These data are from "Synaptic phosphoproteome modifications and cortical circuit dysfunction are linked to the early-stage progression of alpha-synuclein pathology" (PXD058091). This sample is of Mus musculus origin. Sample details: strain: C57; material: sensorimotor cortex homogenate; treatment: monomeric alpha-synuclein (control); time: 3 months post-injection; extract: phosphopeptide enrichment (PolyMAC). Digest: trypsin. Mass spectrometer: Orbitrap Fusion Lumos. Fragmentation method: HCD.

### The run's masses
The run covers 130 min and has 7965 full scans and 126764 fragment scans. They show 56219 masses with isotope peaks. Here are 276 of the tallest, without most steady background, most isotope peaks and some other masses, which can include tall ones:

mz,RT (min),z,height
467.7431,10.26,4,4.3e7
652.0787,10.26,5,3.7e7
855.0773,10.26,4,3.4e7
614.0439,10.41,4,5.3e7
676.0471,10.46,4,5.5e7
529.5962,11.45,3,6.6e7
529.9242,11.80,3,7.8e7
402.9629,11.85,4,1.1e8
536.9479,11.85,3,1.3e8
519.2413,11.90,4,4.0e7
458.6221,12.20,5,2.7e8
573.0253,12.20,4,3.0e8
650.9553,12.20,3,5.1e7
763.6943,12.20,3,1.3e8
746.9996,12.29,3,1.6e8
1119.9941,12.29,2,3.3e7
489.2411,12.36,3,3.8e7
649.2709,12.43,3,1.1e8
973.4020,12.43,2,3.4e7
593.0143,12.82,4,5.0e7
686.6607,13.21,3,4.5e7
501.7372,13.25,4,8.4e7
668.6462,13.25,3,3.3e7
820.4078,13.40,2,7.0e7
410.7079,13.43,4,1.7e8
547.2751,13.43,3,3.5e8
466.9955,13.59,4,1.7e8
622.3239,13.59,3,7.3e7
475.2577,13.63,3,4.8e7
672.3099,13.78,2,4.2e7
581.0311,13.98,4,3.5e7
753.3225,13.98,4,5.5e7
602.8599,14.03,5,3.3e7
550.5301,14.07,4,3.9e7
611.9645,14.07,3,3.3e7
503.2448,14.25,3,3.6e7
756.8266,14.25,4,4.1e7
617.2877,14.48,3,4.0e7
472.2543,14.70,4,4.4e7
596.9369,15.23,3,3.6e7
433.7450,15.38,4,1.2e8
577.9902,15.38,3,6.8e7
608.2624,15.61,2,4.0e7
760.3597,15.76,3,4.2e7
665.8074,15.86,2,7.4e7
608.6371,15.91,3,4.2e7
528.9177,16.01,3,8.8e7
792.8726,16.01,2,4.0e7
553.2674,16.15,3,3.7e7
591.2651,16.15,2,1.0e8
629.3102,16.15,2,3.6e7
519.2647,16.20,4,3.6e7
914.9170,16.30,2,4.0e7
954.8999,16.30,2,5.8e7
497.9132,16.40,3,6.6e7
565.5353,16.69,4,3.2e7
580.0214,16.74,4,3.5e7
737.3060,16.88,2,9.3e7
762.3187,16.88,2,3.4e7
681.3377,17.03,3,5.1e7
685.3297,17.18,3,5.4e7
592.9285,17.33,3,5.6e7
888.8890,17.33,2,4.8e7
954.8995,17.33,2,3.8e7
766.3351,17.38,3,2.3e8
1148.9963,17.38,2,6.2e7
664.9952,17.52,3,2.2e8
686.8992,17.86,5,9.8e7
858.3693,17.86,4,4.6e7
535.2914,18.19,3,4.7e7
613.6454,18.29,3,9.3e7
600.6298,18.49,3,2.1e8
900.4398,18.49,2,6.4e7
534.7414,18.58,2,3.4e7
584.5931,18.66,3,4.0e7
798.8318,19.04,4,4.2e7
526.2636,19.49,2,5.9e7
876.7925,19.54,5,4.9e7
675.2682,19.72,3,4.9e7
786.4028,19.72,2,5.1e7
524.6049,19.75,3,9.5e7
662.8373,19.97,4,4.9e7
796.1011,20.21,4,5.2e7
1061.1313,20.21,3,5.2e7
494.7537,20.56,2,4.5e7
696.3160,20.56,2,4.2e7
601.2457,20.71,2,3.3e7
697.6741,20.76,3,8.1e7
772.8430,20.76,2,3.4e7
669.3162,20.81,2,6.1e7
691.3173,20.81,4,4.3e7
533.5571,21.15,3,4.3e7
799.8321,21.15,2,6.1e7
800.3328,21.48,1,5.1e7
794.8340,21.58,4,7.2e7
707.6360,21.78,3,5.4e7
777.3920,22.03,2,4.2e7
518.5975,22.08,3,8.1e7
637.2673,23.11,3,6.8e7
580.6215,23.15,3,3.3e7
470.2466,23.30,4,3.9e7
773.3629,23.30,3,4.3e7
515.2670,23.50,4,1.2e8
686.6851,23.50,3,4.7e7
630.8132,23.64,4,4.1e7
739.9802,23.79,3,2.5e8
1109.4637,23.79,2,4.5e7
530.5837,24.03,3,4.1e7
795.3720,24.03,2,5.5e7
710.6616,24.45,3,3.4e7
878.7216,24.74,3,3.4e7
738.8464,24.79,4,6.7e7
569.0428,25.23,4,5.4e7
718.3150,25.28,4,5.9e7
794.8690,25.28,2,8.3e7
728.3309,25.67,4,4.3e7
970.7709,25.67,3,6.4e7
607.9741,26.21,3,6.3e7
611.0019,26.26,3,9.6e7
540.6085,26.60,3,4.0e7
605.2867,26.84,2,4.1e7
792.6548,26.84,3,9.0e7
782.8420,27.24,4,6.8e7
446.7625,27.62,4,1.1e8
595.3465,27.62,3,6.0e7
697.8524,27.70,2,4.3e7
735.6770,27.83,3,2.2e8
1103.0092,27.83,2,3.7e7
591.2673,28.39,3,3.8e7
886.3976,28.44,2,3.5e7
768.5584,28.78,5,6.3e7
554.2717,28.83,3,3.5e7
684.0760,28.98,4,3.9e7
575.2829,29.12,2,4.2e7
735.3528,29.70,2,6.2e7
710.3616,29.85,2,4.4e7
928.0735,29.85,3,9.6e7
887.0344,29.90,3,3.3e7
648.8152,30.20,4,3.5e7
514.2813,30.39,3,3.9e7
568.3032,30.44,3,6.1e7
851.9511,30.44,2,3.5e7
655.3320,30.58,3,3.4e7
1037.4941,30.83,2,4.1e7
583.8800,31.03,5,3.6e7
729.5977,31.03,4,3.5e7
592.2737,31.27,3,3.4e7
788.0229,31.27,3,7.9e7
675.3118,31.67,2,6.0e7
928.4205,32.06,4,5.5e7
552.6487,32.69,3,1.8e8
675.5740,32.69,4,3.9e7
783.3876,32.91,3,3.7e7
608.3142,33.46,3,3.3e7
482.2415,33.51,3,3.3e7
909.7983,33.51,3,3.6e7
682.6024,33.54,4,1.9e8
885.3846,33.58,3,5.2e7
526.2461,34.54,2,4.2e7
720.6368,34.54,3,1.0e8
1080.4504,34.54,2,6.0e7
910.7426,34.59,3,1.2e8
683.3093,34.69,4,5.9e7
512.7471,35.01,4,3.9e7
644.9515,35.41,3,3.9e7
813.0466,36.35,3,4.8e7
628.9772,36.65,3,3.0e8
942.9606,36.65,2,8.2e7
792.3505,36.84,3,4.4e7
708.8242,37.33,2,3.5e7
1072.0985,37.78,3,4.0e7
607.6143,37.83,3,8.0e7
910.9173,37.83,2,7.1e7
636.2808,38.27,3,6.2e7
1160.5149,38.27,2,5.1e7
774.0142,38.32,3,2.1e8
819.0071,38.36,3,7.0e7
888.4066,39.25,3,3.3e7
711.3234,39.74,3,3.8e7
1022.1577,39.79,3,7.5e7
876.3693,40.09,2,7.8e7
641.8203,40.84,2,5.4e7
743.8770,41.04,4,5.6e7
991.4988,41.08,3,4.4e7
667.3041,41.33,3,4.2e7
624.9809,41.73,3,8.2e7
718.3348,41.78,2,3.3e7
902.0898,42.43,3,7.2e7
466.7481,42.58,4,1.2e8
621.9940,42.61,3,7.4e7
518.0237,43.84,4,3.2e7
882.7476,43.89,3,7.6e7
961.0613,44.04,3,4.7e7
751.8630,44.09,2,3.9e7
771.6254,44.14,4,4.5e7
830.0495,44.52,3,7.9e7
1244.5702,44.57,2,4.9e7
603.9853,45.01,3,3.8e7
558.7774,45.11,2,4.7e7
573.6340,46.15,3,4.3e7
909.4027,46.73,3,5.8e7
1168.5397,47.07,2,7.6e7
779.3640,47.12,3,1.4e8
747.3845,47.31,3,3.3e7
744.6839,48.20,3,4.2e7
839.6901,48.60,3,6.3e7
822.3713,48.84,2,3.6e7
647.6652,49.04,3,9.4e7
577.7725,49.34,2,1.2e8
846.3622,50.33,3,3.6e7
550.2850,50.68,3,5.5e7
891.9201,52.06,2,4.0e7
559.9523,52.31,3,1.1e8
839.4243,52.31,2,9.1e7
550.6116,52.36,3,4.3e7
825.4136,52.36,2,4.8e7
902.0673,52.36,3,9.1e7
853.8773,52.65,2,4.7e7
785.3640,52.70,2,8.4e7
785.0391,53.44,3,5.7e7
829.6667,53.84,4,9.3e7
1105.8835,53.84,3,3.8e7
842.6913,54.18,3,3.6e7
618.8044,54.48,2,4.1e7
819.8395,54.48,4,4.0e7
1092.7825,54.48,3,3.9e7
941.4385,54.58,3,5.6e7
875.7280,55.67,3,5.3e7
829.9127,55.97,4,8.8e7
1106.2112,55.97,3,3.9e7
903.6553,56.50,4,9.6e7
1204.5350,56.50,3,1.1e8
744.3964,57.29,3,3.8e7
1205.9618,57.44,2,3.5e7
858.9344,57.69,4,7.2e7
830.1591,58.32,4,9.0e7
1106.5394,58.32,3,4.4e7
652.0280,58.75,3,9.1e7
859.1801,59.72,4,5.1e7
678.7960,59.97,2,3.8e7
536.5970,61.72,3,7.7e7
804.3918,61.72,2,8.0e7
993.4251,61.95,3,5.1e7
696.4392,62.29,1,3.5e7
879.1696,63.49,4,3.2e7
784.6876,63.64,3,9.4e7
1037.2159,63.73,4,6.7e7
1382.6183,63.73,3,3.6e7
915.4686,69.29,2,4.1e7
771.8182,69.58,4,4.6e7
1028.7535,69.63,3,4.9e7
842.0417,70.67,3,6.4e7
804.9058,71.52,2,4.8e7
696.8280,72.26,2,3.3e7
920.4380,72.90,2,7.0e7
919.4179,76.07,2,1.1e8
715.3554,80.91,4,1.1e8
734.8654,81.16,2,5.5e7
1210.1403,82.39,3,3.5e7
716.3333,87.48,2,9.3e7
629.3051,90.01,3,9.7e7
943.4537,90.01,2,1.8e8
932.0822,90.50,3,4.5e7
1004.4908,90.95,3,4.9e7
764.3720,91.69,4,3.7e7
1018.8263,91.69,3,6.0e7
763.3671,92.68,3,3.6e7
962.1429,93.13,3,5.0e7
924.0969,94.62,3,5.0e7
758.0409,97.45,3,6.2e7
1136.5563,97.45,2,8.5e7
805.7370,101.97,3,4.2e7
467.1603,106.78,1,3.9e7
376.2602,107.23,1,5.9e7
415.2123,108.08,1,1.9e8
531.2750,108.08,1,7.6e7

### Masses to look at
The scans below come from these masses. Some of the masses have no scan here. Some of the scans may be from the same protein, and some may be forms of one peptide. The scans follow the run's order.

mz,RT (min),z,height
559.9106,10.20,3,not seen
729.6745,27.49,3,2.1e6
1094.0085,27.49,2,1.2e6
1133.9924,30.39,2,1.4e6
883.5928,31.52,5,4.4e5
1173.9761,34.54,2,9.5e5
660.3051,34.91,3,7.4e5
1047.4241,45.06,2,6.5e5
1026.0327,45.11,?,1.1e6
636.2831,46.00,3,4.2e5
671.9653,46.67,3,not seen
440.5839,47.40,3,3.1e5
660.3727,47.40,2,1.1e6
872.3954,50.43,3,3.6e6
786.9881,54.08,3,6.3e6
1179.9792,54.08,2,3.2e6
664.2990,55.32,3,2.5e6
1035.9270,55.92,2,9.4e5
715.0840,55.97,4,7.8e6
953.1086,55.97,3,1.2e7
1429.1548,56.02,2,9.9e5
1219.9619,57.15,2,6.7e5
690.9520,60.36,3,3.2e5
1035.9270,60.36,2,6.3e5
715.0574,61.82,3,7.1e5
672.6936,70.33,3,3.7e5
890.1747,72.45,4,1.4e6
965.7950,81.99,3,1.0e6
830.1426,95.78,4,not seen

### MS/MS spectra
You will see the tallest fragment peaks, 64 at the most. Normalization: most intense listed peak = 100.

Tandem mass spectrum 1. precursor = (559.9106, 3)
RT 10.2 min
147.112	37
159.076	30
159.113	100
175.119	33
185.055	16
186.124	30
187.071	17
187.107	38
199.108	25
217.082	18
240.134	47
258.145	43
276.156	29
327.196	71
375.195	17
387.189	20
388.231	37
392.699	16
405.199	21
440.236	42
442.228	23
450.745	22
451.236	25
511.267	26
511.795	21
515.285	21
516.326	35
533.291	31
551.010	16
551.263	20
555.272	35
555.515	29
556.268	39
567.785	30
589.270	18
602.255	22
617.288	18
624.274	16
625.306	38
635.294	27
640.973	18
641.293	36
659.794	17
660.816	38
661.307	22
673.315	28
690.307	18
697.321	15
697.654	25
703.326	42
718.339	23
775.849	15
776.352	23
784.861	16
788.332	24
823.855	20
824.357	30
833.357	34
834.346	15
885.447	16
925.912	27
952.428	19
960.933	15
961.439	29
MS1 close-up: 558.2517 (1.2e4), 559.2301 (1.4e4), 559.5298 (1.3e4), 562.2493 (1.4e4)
Marked peaks:
147.11 y1
276.16 y2
405.20 y3
159.08 b2
602.26 b9
258.15 y2-H2O
387.19 y3-H2O
Best match: SAGGSGGAGGGEQNGQEEK picked at isotope +1
Probability: 65%
Other candidates: SAGGSGGAGGGEQN[Deamidated]GQEEK [15%]

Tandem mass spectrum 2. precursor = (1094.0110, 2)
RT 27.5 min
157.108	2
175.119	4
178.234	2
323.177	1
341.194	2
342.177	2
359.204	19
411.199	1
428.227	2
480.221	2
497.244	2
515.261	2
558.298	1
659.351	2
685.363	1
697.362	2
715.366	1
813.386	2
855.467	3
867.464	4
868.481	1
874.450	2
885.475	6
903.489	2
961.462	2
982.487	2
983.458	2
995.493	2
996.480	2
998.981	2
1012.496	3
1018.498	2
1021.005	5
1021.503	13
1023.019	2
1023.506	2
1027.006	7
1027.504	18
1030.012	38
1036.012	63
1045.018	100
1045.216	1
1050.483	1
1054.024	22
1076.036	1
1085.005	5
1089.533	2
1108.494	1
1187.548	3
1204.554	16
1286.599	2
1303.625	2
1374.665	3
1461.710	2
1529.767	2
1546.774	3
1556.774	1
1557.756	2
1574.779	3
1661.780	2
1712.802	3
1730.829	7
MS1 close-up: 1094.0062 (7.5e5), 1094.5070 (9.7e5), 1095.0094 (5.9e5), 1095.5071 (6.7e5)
Marked peaks:
175.12 y1
359.20 y3
983.46 y9
558.30 b5
659.35 b6
874.45 b8
961.46 b9
1089.53 b10
1204.55 b11
1303.63 b12
1374.67 b13
1461.71 b14
1574.78 b15
157.11 y1-H2O
341.19 y3-H2O
342.18 y3-NH3
428.23 y4-H3PO4
515.26 y5-H3PO4
715.37 y7-H3PO4
885.48 y9-H3PO4
1187.55 b11-NH3
1286.60 b12-NH3
1556.77 b15-H2O
1557.76 b15-NH3
1730.83 b17-H3PO4
1045.02 precursor-H3PO4 2+
1085.01 precursor-H2O 2+
Best match: RQSSVTSQSQDVASLSS[Phospho]PSR
Probability: 95%

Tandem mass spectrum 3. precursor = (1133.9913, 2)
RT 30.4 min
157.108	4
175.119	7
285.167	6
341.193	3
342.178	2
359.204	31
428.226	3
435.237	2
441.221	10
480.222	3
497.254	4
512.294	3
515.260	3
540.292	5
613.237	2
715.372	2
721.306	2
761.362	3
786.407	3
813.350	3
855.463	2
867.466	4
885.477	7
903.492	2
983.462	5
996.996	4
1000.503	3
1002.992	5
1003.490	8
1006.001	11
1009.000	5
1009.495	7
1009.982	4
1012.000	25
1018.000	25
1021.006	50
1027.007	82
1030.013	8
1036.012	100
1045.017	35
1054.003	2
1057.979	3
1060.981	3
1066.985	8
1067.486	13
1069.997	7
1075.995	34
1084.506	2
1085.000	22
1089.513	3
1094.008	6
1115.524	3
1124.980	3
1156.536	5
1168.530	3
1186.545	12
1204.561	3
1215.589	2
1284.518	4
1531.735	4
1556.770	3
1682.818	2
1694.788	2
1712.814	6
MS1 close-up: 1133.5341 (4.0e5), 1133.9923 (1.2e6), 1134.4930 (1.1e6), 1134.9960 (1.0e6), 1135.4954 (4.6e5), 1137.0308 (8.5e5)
Relative to scan 2, this peptide measures about 79.96 Da heavier. Recurring here: scan 2's y1, y3 and y9. Moved by the same mass: that scan's b11 to 1284.52.
Marked peaks:
175.12 y1
359.20 y3
613.24 y5
813.35 y7
983.46 y9
285.17 b2
1284.52 b11
157.11 y1-H2O
341.19 y3-H2O
342.18 y3-NH3
428.23 y4-H3PO4
515.26 y5-H3PO4
715.37 y7-H3PO4
786.41 y8-H3PO4
885.48 y9-H3PO4
1000.50 y10-H3PO4
1215.59 y12-H3PO4
1531.74 y15-H3PO4
441.22 b4-H3PO4
540.29 b5-H3PO4
1186.55 b11-H3PO4
1556.77 b15-H3PO4
1085.00 precursor-H3PO4 2+
1124.98 precursor-H2O 2+
Best match: RQSS[Phospho]VTSQSQDVASLSS[Phospho]PSR
Probability: 55%
Other candidates: RQS[Phospho]SVTSQSQDVASLSS[Phospho]PSR [40%]

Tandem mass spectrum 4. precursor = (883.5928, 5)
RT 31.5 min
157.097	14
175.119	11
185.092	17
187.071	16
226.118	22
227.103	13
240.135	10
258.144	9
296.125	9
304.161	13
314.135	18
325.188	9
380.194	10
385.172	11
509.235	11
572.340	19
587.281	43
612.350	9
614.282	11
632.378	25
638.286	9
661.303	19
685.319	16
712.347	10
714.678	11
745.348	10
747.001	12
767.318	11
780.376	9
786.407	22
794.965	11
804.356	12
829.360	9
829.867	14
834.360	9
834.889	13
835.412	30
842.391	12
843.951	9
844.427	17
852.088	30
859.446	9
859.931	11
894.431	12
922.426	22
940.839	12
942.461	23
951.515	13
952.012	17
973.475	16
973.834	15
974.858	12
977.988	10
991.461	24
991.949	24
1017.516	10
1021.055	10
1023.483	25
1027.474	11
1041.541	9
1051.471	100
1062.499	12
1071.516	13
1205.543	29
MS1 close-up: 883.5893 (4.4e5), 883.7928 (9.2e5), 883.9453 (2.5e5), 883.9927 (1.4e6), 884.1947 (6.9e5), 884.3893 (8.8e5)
Marked peaks:
175.12 y1
304.16 y2
587.28 y5
829.36 y14 2+
991.46 y17 2+
661.30 y17 3+
747.00 y20 3+
804.36 y22 3+
922.43 b8
1051.47 b9
1205.54 b11
780.38 y14-H3PO4 2+
942.46 y17-H3PO4 2+
977.99 y18-H3PO4 2+
185.09 a2
894.43 a8
325.19 internal-PQV
380.19 internal-PGPQ
509.24 internal-PGPQE
829.87 y14 2+ M+1
Best match: [Gln->pyro-Glu]-QTPERPTEEPGPQEEEGETAGEAPQVHHAATERTS[Phospho]PGEER
Probability: 70%
Other candidates: [Gln->pyro-Glu]-QTPERPTEEPGPQEEEGETAGEAPQVHHAATERT[Phospho]SPGEER [10%]; [Gln->pyro-Glu]-QTPERPTEEPGPQEEEGETAGEAPQVHHAAT[Phospho]ERTSPGEER [10%]

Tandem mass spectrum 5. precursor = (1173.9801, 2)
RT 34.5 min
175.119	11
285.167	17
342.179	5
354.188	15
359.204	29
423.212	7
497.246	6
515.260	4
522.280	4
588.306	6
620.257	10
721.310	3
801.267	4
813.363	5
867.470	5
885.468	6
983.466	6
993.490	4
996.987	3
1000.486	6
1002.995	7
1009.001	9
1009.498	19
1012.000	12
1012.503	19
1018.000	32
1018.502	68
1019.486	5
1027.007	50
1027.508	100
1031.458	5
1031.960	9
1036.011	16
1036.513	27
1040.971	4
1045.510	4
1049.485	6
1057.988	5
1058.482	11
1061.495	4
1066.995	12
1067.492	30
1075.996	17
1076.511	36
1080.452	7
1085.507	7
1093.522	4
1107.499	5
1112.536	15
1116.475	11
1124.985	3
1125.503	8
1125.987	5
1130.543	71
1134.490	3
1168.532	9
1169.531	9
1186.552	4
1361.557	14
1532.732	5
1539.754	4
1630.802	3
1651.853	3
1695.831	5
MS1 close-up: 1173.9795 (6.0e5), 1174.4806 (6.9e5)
Against scan 2, the neutral mass is about 159.94 Da heavier. Recurring here: that scan's y1, y3 and y9.
Marked peaks:
175.12 y1
359.20 y3
813.36 y7
983.47 y9
721.31 y13 2+
285.17 b2
342.18 y3-NH3
515.26 y5-H3PO4
885.47 y9-H3PO4
1000.49 y10-H3PO4
1080.45 y10-H2O
1630.80 y16-H3PO4
354.19 b3-H3PO4
620.26 b5-H3PO4
801.27 b6-H2O
1124.99 precursor-H3PO4 2+
Best match: RQS[Phospho]S[Phospho]VTSQSQDVASLSS[Phospho]PSR
Probability: 75%
Other candidates: RQS[Phospho]S[Phospho]VTSQSQDVASLS[Phospho]SPSR [15%]

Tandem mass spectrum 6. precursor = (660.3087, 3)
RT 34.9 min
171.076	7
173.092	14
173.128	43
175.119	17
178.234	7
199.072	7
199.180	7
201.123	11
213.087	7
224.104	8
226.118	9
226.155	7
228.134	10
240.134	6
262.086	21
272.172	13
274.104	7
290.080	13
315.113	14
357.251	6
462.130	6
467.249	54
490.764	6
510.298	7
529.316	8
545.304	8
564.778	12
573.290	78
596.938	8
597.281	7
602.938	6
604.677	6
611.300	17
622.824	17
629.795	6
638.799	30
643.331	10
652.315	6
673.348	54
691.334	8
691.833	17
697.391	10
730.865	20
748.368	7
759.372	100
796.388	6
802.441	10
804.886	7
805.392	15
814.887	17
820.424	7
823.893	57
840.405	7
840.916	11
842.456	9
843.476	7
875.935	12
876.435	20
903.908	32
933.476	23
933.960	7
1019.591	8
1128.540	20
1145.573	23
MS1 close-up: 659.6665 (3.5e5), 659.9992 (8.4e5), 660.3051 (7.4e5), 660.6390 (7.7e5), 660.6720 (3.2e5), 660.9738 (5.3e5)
Marked peaks:
175.12 y1
272.17 y2
529.32 y4
467.25 y7 2+
1145.57 y9
573.29 y9 2+
622.82 y10 2+
673.35 y11 2+
730.87 y12 2+
759.37 y13 2+
823.89 y14 2+
903.91 y15 2+
602.94 y15 3+
173.09 b2
1128.54 y9-NH3
564.78 y9-NH3 2+
814.89 y14-H2O 2+
315.11 b3-H2O
173.13 internal-TV-CO
201.12 internal-TV
213.09 internal-PD
262.09 internal-TC[Carbamidomethyl]
274.10 internal-GDT
290.08 internal-C[Carbamidomethyl]E
462.13 internal-C[Carbamidomethyl]EGD
Best match: ATC[Carbamidomethyl]EGDTVPDFQETRPR
Probability: 90%

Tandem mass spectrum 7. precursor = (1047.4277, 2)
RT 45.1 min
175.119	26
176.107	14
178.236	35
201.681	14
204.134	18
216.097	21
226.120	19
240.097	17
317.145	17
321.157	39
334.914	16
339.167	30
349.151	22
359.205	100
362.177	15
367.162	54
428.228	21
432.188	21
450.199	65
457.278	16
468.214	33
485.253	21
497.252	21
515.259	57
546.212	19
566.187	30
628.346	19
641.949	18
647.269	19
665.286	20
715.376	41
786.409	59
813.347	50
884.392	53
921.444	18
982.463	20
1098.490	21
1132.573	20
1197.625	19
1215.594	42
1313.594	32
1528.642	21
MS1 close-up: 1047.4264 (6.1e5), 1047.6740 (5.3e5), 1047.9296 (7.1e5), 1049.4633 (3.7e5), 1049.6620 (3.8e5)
Compared with scan 2, the neutral mass is about 93.17 Da lighter. The peaks in common include that scan's y1 and y3. Shifted by that mass: scan 2's b6 to 566.19 (b5 here).
Marked peaks:
175.12 y1
359.21 y3
813.35 y7
884.39 y8
1098.49 y10
1313.59 y12
1528.64 y14
566.19 b5
428.23 y4-H3PO4
515.26 y5-H3PO4
628.35 y6-H3PO4
715.38 y7-H3PO4
786.41 y8-H3PO4
1215.59 y12-H3PO4
367.16 b4-H3PO4
468.21 b5-H3PO4
216.10 internal-SQ
317.15 internal-TSQ
Best match: [Gln->pyro-Glu]-QSS[Phospho]VTSQSQDVASLSS[Phospho]PSR
Probability: 50%
Other candidates: [Gln->pyro-Glu]-QS[Phospho]SVTSQSQDVASLSS[Phospho]PSR [30%]; [Gln->pyro-Glu]-QSSVT[Phospho]SQSQDVASLSS[Phospho]PSR [15%]

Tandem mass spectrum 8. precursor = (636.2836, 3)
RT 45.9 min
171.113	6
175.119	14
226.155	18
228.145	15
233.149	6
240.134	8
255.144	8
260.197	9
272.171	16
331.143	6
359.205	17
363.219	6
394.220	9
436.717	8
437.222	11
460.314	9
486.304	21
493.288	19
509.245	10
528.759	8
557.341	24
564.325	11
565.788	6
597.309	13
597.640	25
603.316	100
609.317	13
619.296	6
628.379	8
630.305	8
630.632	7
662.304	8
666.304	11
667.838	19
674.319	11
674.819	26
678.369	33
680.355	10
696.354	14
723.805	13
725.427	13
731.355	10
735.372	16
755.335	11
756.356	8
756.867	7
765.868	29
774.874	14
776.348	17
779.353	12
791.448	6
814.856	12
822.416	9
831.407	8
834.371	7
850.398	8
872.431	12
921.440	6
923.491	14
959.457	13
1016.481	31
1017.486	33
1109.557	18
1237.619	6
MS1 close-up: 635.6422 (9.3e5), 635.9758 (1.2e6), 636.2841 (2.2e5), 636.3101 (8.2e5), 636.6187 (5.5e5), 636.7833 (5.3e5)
Marked peaks:
175.12 y1
272.17 y2
486.30 y4
557.34 y5
628.38 y6
725.43 y7
363.22 y7 2+
171.11 b2
331.14 b3
255.14 y2-NH3
923.49 y9-H3PO4
1109.56 y11-H3PO4
1237.62 y13-H3PO4
667.84 y14-H3PO4 2+
696.35 y15-H3PO4 2+
240.13 internal-PAA
Best match: GLC[Carbamidomethyl]SGPGAGEES[Phospho]PAATLPR
Probability: 99%

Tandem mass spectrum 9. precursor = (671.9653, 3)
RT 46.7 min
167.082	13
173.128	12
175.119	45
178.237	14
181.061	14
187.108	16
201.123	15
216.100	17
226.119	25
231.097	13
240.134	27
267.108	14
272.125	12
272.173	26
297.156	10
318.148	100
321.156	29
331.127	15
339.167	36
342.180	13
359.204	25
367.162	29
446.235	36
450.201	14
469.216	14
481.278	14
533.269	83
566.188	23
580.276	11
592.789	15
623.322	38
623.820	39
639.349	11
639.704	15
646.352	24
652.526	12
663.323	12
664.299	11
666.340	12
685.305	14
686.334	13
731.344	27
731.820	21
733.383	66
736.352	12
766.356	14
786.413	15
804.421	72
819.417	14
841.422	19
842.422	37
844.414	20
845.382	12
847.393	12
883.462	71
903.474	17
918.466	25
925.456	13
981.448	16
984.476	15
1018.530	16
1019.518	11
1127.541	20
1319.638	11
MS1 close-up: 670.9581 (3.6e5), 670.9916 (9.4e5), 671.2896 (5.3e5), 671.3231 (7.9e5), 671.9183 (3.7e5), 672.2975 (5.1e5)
Marked peaks:
175.12 y1
359.20 y3
446.24 y4
533.27 y5
646.35 y6
733.38 y7
804.42 y8
566.19 b5
342.18 y3-NH3
786.41 y8-H2O
181.06 b2-H3PO4
367.16 b4-H3PO4
272.13 internal-SSP
331.13 internal-SQD
Best match: [Gln->pyro-Glu]-QS[Phospho]SVTSQSQDVASLSSPSR
Probability: 55%
Other candidates: [Gln->pyro-Glu]-QSS[Phospho]VTSQSQDVASLSSPSR [25%]; [Gln->pyro-Glu]-QSSVT[Phospho]SQSQDVASLSSPSR [5%]; [Gln->pyro-Glu]-QSSVTSQS[Phospho]QDVASLSSPSR [5%]

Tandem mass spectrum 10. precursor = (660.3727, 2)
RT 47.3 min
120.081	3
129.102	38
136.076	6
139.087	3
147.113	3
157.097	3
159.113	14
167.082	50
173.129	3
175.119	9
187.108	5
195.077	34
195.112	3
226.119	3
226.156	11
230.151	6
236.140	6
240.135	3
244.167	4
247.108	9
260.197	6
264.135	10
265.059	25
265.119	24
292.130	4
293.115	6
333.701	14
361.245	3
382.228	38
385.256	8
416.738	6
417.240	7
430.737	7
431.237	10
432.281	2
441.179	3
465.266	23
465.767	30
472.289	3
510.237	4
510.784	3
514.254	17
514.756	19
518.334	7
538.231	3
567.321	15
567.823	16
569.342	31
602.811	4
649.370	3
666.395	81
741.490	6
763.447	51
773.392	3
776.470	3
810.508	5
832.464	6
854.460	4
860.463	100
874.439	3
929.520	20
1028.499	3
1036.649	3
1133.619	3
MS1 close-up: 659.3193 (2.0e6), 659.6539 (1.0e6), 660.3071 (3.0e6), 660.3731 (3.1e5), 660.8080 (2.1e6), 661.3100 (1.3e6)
Marked peaks:
260.20 y2
361.25 y3
432.28 y4
741.49 y7
567.32 y10 2+
187.11 b2
810.51 y8-H3PO4
518.33 y10-H3PO4 2+
159.11 a2
567.82 y10 2+ M+1
Best match: SVPKS[Phospho]PVLATKL
Probability: 90%

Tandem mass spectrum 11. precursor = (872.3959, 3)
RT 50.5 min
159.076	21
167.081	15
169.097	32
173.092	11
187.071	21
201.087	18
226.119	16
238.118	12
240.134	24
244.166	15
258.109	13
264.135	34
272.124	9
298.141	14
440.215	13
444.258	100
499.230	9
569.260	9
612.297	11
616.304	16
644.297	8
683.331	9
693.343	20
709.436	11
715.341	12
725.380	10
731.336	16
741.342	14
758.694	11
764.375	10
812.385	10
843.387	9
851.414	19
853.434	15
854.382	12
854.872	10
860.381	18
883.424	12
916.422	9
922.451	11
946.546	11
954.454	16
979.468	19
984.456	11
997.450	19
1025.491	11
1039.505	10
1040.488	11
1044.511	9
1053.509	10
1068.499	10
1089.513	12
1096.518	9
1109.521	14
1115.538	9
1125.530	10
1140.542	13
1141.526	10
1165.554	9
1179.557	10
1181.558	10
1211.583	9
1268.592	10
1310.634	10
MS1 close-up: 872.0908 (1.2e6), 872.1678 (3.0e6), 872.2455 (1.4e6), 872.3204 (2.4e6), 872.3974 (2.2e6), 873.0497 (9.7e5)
Marked peaks:
1140.54 b12
1268.59 b13
683.33 b14 2+
167.08 b2-H2O
238.12 b3-H2O
499.23 b6-H2O
Best match: SPAFGGPGRPSEQPSPC[Carbamidomethyl]QEGSQGGSR picked at isotope +1
Probability: 50%
Other candidates: SFMSGRPSQTPEHDEPMQGGNLGR [5%]

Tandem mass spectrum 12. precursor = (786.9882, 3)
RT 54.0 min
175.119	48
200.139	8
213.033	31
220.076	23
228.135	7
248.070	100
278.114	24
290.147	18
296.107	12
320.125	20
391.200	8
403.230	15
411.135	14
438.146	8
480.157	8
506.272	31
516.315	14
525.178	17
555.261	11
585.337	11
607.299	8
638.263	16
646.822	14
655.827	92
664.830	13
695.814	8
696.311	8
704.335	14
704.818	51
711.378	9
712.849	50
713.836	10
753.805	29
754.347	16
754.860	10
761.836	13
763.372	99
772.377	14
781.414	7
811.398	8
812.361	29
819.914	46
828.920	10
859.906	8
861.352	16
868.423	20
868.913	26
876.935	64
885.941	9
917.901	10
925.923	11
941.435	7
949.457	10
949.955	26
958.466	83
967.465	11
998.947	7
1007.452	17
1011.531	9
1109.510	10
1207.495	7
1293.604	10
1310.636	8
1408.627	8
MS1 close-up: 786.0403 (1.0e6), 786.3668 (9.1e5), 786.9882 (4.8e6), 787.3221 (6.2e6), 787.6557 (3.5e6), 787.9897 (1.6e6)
Marked peaks:
175.12 y1
290.15 y2
403.23 y3
516.32 y4
1207.50 y10
753.81 y13 2+
861.35 y15 2+
917.90 y16 2+
248.07 b2
411.14 b3
525.18 b4
638.26 b5
585.34 y5-H3PO4
1109.51 y10-H3PO4
555.26 y10-H3PO4 2+
1408.63 y13-H3PO4
704.82 y13-H3PO4 2+
761.84 y14-H3PO4 2+
812.36 y15-H3PO4 2+
868.91 y16-H3PO4 2+
925.92 y17-H3PO4 2+
1007.45 y18-H3PO4 2+
220.08 a2
391.20 internal-YNL
438.15 internal-C[Carbamidomethyl]YN
Best match: SC[Carbamidomethyl]YNLTNPSDSGRGS[Phospho]S[Phospho]LLDR
Probability: 55%
Other candidates: SC[Carbamidomethyl]YNLTNPSDS[Phospho]GRGSS[Phospho]LLDR [30%]; SC[Carbamidomethyl]YNLTNPSDS[Phospho]GRGS[Phospho]SLLDR [5%]

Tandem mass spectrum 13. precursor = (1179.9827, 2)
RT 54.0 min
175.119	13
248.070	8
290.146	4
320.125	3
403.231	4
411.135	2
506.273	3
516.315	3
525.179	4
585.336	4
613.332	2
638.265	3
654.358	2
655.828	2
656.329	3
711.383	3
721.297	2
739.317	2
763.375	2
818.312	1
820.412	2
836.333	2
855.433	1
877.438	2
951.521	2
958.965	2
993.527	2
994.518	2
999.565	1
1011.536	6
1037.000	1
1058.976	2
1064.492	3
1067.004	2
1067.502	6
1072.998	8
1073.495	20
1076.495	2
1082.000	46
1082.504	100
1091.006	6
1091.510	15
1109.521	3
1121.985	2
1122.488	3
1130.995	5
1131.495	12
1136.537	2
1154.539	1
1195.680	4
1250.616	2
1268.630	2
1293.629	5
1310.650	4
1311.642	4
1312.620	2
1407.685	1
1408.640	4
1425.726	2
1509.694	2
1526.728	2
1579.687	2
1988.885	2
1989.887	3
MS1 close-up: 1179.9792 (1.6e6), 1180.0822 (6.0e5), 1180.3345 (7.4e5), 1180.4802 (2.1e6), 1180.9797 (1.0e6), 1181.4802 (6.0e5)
Marked peaks:
175.12 y1
290.15 y2
403.23 y3
516.32 y4
248.07 b2
411.14 b3
525.18 b4
638.27 b5
739.32 b6
585.34 y5-H3PO4
1109.52 y10-H3PO4
1408.64 y13-H3PO4
721.30 b6-H2O
836.33 b7-NH3
1131.00 precursor-H3PO4 2+
1131.50 precursor-H3PO4 2+ M+1
Best match: SC[Carbamidomethyl]YNLTNPSDSGRGS[Phospho]S[Phospho]LLDR
Probability: 30%
Other candidates: SC[Carbamidomethyl]YNLTNPSDS[Phospho]GRGSS[Phospho]LLDR [25%]; SC[Carbamidomethyl]YNLTNPS[Phospho]DSGRGSS[Phospho]LLDR [20%]; SC[Carbamidomethyl]YNLTNPSDS[Phospho]GRGS[Phospho]SLLDR [10%]

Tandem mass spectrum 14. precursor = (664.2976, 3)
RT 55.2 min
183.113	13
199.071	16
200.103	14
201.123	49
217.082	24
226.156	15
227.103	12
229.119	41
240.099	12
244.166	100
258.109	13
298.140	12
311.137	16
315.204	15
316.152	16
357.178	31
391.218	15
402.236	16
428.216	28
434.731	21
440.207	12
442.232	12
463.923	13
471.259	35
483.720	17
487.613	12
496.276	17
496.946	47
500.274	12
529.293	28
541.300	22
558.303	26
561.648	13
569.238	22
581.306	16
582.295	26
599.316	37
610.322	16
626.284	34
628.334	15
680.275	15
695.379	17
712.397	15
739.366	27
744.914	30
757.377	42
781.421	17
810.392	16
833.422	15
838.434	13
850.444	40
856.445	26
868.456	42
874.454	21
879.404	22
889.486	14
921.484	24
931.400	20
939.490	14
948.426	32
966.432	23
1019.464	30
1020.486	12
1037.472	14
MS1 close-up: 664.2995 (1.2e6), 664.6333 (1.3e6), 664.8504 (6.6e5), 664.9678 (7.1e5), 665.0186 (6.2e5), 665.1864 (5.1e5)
Marked peaks:
244.17 y2
315.20 y3
402.24 y4
569.24 y5
229.12 b2
357.18 b3
428.22 b4
541.30 b5
628.33 b6
757.38 b7
856.45 b8
226.16 y2-H2O
471.26 y5-H3PO4
599.32 y6-H3PO4
680.28 y6-NH3
712.40 y7-H3PO4
879.40 y8-H3PO4
440.21 y8-H3PO4 2+
966.43 y9-H3PO4
483.72 y9-H3PO4 2+
1037.47 y10-H3PO4
610.32 b6-H2O
739.37 b7-H2O
838.43 b8-H2O
201.12 a2
199.07 internal-SE-H2O
200.10 internal-QA
217.08 internal-SE
240.10 internal-EQ-H2O
258.11 internal-EQ
298.14 internal-SEV-H2O
316.15 internal-SEV
442.23 internal-EQAL
Best match: VEQALSEVASS[Phospho]LQS[Phospho]SAPK
Probability: 70%
Other candidates: VEQALSEVAS[Phospho]SLQS[Phospho]SAPK [25%]

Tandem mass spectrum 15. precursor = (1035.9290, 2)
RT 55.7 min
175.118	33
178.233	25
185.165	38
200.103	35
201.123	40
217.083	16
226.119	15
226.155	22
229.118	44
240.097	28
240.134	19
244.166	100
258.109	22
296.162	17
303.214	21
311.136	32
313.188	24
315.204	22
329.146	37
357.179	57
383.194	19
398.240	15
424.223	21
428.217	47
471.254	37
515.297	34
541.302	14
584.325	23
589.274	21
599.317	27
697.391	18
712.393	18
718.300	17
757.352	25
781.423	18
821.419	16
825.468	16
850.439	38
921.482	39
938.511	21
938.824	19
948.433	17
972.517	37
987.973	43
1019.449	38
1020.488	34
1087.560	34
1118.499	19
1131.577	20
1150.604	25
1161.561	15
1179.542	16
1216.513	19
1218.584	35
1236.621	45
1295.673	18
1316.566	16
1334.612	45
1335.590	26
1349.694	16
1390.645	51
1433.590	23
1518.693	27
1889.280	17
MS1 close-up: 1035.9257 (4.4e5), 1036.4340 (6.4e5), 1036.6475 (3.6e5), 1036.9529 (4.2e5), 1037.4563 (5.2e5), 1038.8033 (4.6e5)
Marked peaks:
244.17 y2
315.20 y3
229.12 b2
357.18 b3
428.22 b4
541.30 b5
226.16 y2-H2O
471.25 y5-H3PO4
599.32 y6-H3PO4
712.39 y7-H3PO4
1216.51 y11-H3PO4
201.12 a2
311.14 internal-EQA-H2O
313.19 internal-QAL
329.15 internal-EQA
Best match: VEQALSEVAS[Phospho]S[Phospho]LQSS[Phospho]APK
Probability: 40%
Other candidates: VEQALS[Phospho]EVAS[Phospho]SLQSS[Phospho]APK [20%]; VEQALSEVAS[Phospho]S[Phospho]LQS[Phospho]SAPK [15%]; VEQALS[Phospho]EVAS[Phospho]SLQS[Phospho]SAPK [10%]

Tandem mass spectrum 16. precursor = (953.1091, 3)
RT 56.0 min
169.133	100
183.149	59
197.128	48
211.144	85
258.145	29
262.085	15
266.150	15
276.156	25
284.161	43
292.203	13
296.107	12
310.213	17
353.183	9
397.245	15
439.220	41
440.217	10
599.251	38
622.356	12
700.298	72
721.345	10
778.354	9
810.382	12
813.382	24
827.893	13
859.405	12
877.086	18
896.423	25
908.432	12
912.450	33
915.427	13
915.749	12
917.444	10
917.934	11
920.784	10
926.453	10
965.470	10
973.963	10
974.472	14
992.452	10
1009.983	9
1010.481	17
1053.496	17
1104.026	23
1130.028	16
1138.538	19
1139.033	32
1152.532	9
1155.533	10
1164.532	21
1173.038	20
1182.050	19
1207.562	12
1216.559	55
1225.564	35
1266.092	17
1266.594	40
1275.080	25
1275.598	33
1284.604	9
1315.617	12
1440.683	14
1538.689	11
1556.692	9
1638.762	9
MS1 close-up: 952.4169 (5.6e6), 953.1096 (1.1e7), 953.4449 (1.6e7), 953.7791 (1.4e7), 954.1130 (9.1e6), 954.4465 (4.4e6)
Marked peaks:
276.16 y2
439.22 y3
599.25 y4
700.30 y5
813.38 y6
912.45 y7
1155.53 y9
1440.68 y11
778.35 y12 2+
827.89 y13 2+
896.42 y14 2+
1009.98 y16 2+
1053.50 y17 2+
1104.03 y18 2+
211.14 b2
310.21 b3
397.25 b4
1130.03 b20 2+
258.15 y2-H2O
1538.69 y12-NH3
1138.54 y19-H3PO4 2+
1182.05 y20-H3PO4 2+
1225.56 y21-H3PO4 2+
292.20 b3-H2O
1284.60 b12-H2O
183.15 a2
169.13 internal-PV-CO
197.13 internal-PV
262.09 internal-TC[Carbamidomethyl]
266.15 internal-PVS-H2O
284.16 internal-PVS
1010.48 y16 2+ M+1
1139.03 y19-H3PO4 2+ M+1
Best match: LPVSSS[Phospho]TSNLHVDREQDVITC[Carbamidomethyl]YEK
Probability: 90%

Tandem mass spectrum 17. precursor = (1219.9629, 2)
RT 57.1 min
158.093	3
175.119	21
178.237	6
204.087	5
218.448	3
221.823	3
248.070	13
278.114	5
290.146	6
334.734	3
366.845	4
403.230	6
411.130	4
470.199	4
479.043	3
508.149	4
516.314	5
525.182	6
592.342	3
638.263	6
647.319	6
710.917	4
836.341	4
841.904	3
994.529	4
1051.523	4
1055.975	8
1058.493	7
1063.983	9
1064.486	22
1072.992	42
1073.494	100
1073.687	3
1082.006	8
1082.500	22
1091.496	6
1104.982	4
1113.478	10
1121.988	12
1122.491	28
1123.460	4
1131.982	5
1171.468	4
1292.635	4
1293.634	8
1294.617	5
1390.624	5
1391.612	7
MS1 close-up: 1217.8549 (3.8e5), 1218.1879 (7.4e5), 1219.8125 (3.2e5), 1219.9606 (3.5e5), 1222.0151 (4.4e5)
Marked peaks:
175.12 y1
290.15 y2
403.23 y3
516.31 y4
248.07 b2
411.13 b3
525.18 b4
638.26 b5
158.09 y1-NH3
508.15 b4-NH3
Best match: SC[Carbamidomethyl]YNLTNPS[Phospho]DSGRGS[Phospho]S[Phospho]LLDR
Probability: 15%
Other candidates: SC[Carbamidomethyl]YNLTNPS[Phospho]DS[Phospho]GRGSS[Phospho]LLDR [15%]; SC[Carbamidomethyl]YNLT[Phospho]NPS[Phospho]DSGRGSS[Phospho]LLDR [10%]; SC[Carbamidomethyl]YNLTNPS[Phospho]DS[Phospho]GRGS[Phospho]SLLDR [10%]

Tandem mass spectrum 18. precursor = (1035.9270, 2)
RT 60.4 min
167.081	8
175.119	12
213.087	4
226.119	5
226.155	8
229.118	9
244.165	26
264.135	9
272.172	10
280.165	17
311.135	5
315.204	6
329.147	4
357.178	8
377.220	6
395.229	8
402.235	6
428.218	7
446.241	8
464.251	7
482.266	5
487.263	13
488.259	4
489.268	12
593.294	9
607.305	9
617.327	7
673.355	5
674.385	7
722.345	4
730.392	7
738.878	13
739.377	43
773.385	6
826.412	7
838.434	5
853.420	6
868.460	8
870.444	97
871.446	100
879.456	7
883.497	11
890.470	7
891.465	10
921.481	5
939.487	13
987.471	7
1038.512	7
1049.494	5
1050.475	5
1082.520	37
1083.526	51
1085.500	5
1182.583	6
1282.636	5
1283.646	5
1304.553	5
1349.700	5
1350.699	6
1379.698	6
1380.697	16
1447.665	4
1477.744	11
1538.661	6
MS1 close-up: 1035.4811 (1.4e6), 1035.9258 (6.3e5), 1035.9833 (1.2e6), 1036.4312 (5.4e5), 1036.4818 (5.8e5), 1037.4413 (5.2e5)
Marked peaks:
244.17 y2
315.20 y3
402.24 y4
489.27 y5
617.33 y6
229.12 b2
357.18 b3
428.22 b4
226.16 y2-H2O
838.43 b8-H3PO4
Best match: VEQALS[Phospho]EVAS[Phospho]S[Phospho]LQSSAPK
Probability: 90%

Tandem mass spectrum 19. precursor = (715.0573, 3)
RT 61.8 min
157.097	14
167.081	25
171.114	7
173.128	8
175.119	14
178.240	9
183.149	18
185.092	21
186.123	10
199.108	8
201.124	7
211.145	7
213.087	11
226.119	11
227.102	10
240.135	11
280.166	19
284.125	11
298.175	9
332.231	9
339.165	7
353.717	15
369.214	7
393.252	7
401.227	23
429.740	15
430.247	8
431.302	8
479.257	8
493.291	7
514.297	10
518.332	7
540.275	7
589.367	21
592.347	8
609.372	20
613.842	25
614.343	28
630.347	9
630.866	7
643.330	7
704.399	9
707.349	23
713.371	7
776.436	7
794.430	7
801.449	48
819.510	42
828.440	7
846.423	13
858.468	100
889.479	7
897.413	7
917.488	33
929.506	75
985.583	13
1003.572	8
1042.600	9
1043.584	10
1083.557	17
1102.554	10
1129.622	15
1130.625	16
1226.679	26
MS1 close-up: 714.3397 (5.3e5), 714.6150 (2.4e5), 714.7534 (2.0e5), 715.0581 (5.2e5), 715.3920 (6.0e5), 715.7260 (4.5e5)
Marked peaks:
332.23 y3
431.30 y4
518.33 y5
589.37 y6
704.40 y7
801.45 y8
401.23 y8 2+
858.47 y9
429.74 y9 2+
929.51 y10
1042.60 y11
1129.62 y12
1226.68 y13
613.84 y13 2+
707.35 b6
917.49 b8
211.15 b2-NH3
609.37 b6-H3PO4
353.72 b7-H3PO4 2+
819.51 b8-H3PO4
1083.56 b10-H2O
157.10 internal-VG
167.08 internal-PS-H2O
173.13 internal-SL-CO
185.09 internal-PS
186.12 internal-GK
201.12 internal-SL
213.09 internal-PD
226.12 internal-AGP
280.17 internal-LPS-H2O
284.13 internal-PDA
298.18 internal-LPS
369.21 internal-PSLA
614.34 y13 2+ M+1
1130.63 y12 M+1
Best match: VKAQS[Phospho]LPLPSLAGPDASVGKK
Probability: 99%

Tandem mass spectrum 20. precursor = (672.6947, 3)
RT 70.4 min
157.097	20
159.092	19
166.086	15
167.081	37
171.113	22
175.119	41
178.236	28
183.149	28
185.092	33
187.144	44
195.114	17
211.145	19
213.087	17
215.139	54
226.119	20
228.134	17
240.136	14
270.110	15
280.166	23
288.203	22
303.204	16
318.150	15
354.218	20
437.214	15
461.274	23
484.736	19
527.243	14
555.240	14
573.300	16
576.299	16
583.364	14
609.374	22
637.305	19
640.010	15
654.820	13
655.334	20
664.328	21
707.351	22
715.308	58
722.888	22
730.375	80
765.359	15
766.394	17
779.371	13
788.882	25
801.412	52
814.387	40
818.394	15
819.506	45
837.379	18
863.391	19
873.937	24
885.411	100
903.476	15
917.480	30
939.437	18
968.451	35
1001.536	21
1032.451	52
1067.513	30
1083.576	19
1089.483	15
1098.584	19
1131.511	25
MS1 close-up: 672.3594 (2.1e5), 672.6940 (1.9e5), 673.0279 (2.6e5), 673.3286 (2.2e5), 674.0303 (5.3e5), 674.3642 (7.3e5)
Marked peaks:
303.20 y3
461.27 y5
576.30 y6
730.38 y8
801.41 y9
1001.54 y11
1098.58 y12
707.35 b6
917.48 b8
655.33 y7-H2O
211.15 b2-NH3
609.37 b6-H3PO4
819.51 b8-H3PO4
1083.58 b10-H2O
226.12 internal-AGP
270.11 internal-GPD
Best match: VKAQS[Phospho]LPLPSLAGPDASVGK picked at isotope +1
Probability: 90%

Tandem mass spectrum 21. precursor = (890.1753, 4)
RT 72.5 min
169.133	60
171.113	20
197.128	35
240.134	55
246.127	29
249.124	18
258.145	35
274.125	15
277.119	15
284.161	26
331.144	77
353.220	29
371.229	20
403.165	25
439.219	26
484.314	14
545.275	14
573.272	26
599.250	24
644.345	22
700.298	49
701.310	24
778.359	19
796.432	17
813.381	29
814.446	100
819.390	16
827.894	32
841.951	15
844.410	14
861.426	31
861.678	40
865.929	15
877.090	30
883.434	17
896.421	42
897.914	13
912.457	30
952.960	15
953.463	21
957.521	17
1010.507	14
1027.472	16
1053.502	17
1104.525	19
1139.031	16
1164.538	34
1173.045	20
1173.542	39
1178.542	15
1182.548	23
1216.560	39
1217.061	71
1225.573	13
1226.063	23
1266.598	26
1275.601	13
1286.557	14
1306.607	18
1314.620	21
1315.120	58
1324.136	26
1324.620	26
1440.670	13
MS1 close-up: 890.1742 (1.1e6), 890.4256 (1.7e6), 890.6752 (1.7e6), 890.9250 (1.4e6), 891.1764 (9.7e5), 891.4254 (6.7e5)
Marked peaks:
439.22 y3
599.25 y4
700.30 y5
813.38 y6
912.46 y7
1027.47 y8
1440.67 y11
778.36 y12 2+
827.89 y13 2+
896.42 y14 2+
952.96 y15 2+
1053.50 y17 2+
171.11 b2
331.14 b3
573.27 b5
814.45 b7
844.41 b22 3+
953.46 b25 3+
258.15 y2-H2O
1139.03 y19-NH3 2+
1182.55 y20-NH3 2+
1225.57 y21-H3PO4 2+
796.43 b7-H2O
1010.51 b19-H3PO4 2+
1314.62 b23-H2O 2+
545.28 a5
169.13 internal-PV-CO
197.13 internal-PV
246.13 internal-LC[Carbamidomethyl]-CO
274.13 internal-LC[Carbamidomethyl]
353.22 internal-LEK-H2O
371.23 internal-LEK
403.17 internal-C[Carbamidomethyl]LE
484.31 internal-LEKL
1315.12 b23-H2O 2+ M+1
Best match: GLC[Carbamidomethyl]LEKLPVS[Phospho]SSTSNLHVDREQDVITC[Carbamidomethyl]YEK
Probability: 30%
Other candidates: GLC[Carbamidomethyl]LEKLPVSS[Phospho]STSNLHVDREQDVITC[Carbamidomethyl]YEK [30%]; GLC[Carbamidomethyl]LEKLPVSSS[Phospho]TSNLHVDREQDVITC[Carbamidomethyl]YEK [25%]; GLC[Carbamidomethyl]LEKLPVSSST[Phospho]SNLHVDREQDVITC[Carbamidomethyl]YEK [10%]

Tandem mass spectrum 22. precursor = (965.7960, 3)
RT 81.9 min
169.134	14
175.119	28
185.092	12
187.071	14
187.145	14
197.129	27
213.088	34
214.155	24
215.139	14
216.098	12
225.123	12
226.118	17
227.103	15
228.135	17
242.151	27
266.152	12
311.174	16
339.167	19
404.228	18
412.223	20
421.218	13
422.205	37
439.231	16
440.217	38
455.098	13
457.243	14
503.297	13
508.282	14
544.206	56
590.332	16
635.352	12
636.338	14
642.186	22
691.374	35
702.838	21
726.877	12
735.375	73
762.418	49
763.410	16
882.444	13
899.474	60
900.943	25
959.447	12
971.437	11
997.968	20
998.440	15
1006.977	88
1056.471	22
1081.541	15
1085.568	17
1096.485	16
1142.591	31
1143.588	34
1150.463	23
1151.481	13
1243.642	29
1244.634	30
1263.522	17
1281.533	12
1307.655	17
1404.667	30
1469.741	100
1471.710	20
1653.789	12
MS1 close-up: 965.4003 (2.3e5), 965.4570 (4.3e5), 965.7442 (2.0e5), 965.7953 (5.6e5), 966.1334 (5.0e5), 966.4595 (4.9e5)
Marked peaks:
175.12 y1
404.23 y4
503.30 y5
590.33 y6
691.37 y7
762.42 y8
899.47 y9
1085.57 y11
1142.59 y12
1243.64 y13
1469.74 y15
735.38 y15 2+
242.15 b2
457.24 b4
882.44 y9-NH3
1653.79 y17-H3PO4
900.94 y18-H3PO4 2+
998.44 y19-H2O 2+
1006.98 y20-H3PO4 2+
225.12 b2-NH3
339.17 b3-NH3
439.23 b4-H2O
440.22 b4-NH3
214.16 a2
959.45 precursor-H2O 3+
185.09 internal-PD-CO
187.15 internal-TI-CO
197.13 internal-TI-H2O
213.09 internal-PD
215.14 internal-TI
216.10 internal-NT
227.10 internal-PE
228.14 internal-LN
642.19 internal-PDFS[Phospho]D
1143.59 y12 M+1
1244.63 y13 M+1
Best match: QLNTITLPDFS[Phospho]DPETGSVHATSVAASR picked at isotope +1
Probability: 95%

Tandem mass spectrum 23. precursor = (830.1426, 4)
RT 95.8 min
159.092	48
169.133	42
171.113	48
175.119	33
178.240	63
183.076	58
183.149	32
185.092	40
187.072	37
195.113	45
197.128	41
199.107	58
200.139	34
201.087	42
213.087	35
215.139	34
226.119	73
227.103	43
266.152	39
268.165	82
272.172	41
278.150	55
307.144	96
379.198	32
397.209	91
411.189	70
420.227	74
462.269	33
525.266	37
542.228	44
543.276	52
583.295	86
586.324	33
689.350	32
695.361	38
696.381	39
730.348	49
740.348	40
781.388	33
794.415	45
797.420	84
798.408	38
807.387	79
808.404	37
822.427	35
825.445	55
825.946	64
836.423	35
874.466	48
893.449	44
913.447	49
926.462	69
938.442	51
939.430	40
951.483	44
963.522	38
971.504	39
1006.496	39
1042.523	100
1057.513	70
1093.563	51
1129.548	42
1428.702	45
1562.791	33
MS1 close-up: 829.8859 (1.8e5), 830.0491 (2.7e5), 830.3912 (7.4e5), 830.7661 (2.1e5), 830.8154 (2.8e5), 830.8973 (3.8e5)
Marked peaks:
307.14 y2
420.23 y3
583.30 y4
696.38 y5
797.42 y6
926.46 y7
1057.51 y8
1428.70 y12
1042.52 y18 2+
695.36 y18 3+
201.09 b2
183.08 b2-H2O
397.21 b4-H3PO4
807.39 b8-H3PO4
938.44 b9-H3PO4
411.19 internal-PPTD
542.23 internal-PPTDM
543.28 internal-PTTDK
Best match: [Acetyl]-SALT[Phospho]PPTDMPTPTTDKITQAAMETIYLC[Carbamidomethyl]K
Probability: 85%

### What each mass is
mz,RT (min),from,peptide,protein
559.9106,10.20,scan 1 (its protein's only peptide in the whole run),SAGGSGGAGGGEQNGQEEK picked at isotope +1 (uncertain),Smad2 (rests on one peptide)
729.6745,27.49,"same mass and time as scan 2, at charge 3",RQSSVTSQSQDVASLSS[Phospho]PSR,Atp2b2
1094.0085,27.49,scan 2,RQSSVTSQSQDVASLSS[Phospho]PSR,Atp2b2
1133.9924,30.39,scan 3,RQSS[Phospho]VTSQSQDVASLSS[Phospho]PSR (site uncertain),Atp2b2
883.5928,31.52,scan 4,[Gln->pyro-Glu]-QTPERPTEEPGPQEEEGETAGEAPQVHHAATERTS[Phospho]PGEER (site uncertain),Sptb
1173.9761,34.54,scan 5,RQS[Phospho]S[Phospho]VTSQSQDVASLSS[Phospho]PSR (site uncertain),Atp2b2
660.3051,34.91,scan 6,ATC[Carbamidomethyl]EGDTVPDFQETRPR,a variant or close relative of Sh3glb2
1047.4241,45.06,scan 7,[Gln->pyro-Glu]-QSS[Phospho]VTSQSQDVASLSS[Phospho]PSR (site uncertain),Atp2b2
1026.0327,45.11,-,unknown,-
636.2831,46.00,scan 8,GLC[Carbamidomethyl]SGPGAGEES[Phospho]PAATLPR,Pgrmc2
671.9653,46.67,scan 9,[Gln->pyro-Glu]-QS[Phospho]SVTSQSQDVASLSSPSR (site uncertain),Atp2b2
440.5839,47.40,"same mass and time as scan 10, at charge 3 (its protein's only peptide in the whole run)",SVPKS[Phospho]PVLATKL,Slc26a6 (rests on one peptide)
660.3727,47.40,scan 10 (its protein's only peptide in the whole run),SVPKS[Phospho]PVLATKL,Slc26a6 (rests on one peptide)
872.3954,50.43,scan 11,SPAFGGPGRPSEQPSPC[Carbamidomethyl]QEGSQGGSR picked at isotope +1 (uncertain),"Cic, if the peptide is right"
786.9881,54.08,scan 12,SC[Carbamidomethyl]YNLTNPSDSGRGS[Phospho]S[Phospho]LLDR (site uncertain),Ttc7b
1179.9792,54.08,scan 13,SC[Carbamidomethyl]YNLTNPSDSGRGS[Phospho]S[Phospho]LLDR (site uncertain),Ttc7b
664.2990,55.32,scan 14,VEQALSEVASS[Phospho]LQS[Phospho]SAPK (site uncertain),Ttc7b
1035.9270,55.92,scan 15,VEQALSEVAS[Phospho]S[Phospho]LQSS[Phospho]APK (site uncertain),Ttc7b
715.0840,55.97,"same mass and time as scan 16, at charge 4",LPVSSS[Phospho]TSNLHVDREQDVITC[Carbamidomethyl]YEK,Ttc7b
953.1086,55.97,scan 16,LPVSSS[Phospho]TSNLHVDREQDVITC[Carbamidomethyl]YEK,Ttc7b
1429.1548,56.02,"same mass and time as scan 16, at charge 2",LPVSSS[Phospho]TSNLHVDREQDVITC[Carbamidomethyl]YEK,Ttc7b
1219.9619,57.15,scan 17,SC[Carbamidomethyl]YNLTNPS[Phospho]DSGRGS[Phospho]S[Phospho]LLDR (only a guess),"Ttc7b, if the peptide is right"
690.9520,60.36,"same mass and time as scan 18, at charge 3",VEQALS[Phospho]EVAS[Phospho]S[Phospho]LQSSAPK,Ttc7b
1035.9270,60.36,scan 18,VEQALS[Phospho]EVAS[Phospho]S[Phospho]LQSSAPK,Ttc7b
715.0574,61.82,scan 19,VKAQS[Phospho]LPLPSLAGPDASVGKK,Sptb
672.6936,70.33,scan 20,VKAQS[Phospho]LPLPSLAGPDASVGK picked at isotope +1,Sptb
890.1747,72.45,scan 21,GLC[Carbamidomethyl]LEKLPVS[Phospho]SSTSNLHVDREQDVITC[Carbamidomethyl]YEK (site uncertain),Ttc7b
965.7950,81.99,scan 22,QLNTITLPDFS[Phospho]DPETGSVHATSVAASR picked at isotope +1,Ttc7b
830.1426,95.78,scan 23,[Acetyl]-SALT[Phospho]PPTDMPTPTTDKITQAAMETIYLC[Carbamidomethyl]K,Rufy3

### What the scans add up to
- Scans 2, 3, 5, 7 and 9: 2 peptides of Calcium-transporting ATPase (Atp2b2, S4R1C4). These scans cover residues 1114-1133 of its 1154 residues.
- Scans 4, 19 and 20: 3 peptides of Spectrin beta chain (Sptb, Q3UGX2). These scans cover residues 2080-2119 and 2296-2316 of its 2329 residues.
- Scans 12, 13, 14, 15, 16, 18, 21 and 22: 5 peptides of Tetratricopeptide repeat protein 7B (Ttc7b, E9Q6P5). These scans cover residues 149-178, 615-634 and 641-685 of its 843 residues. Scan 17 may belong here too.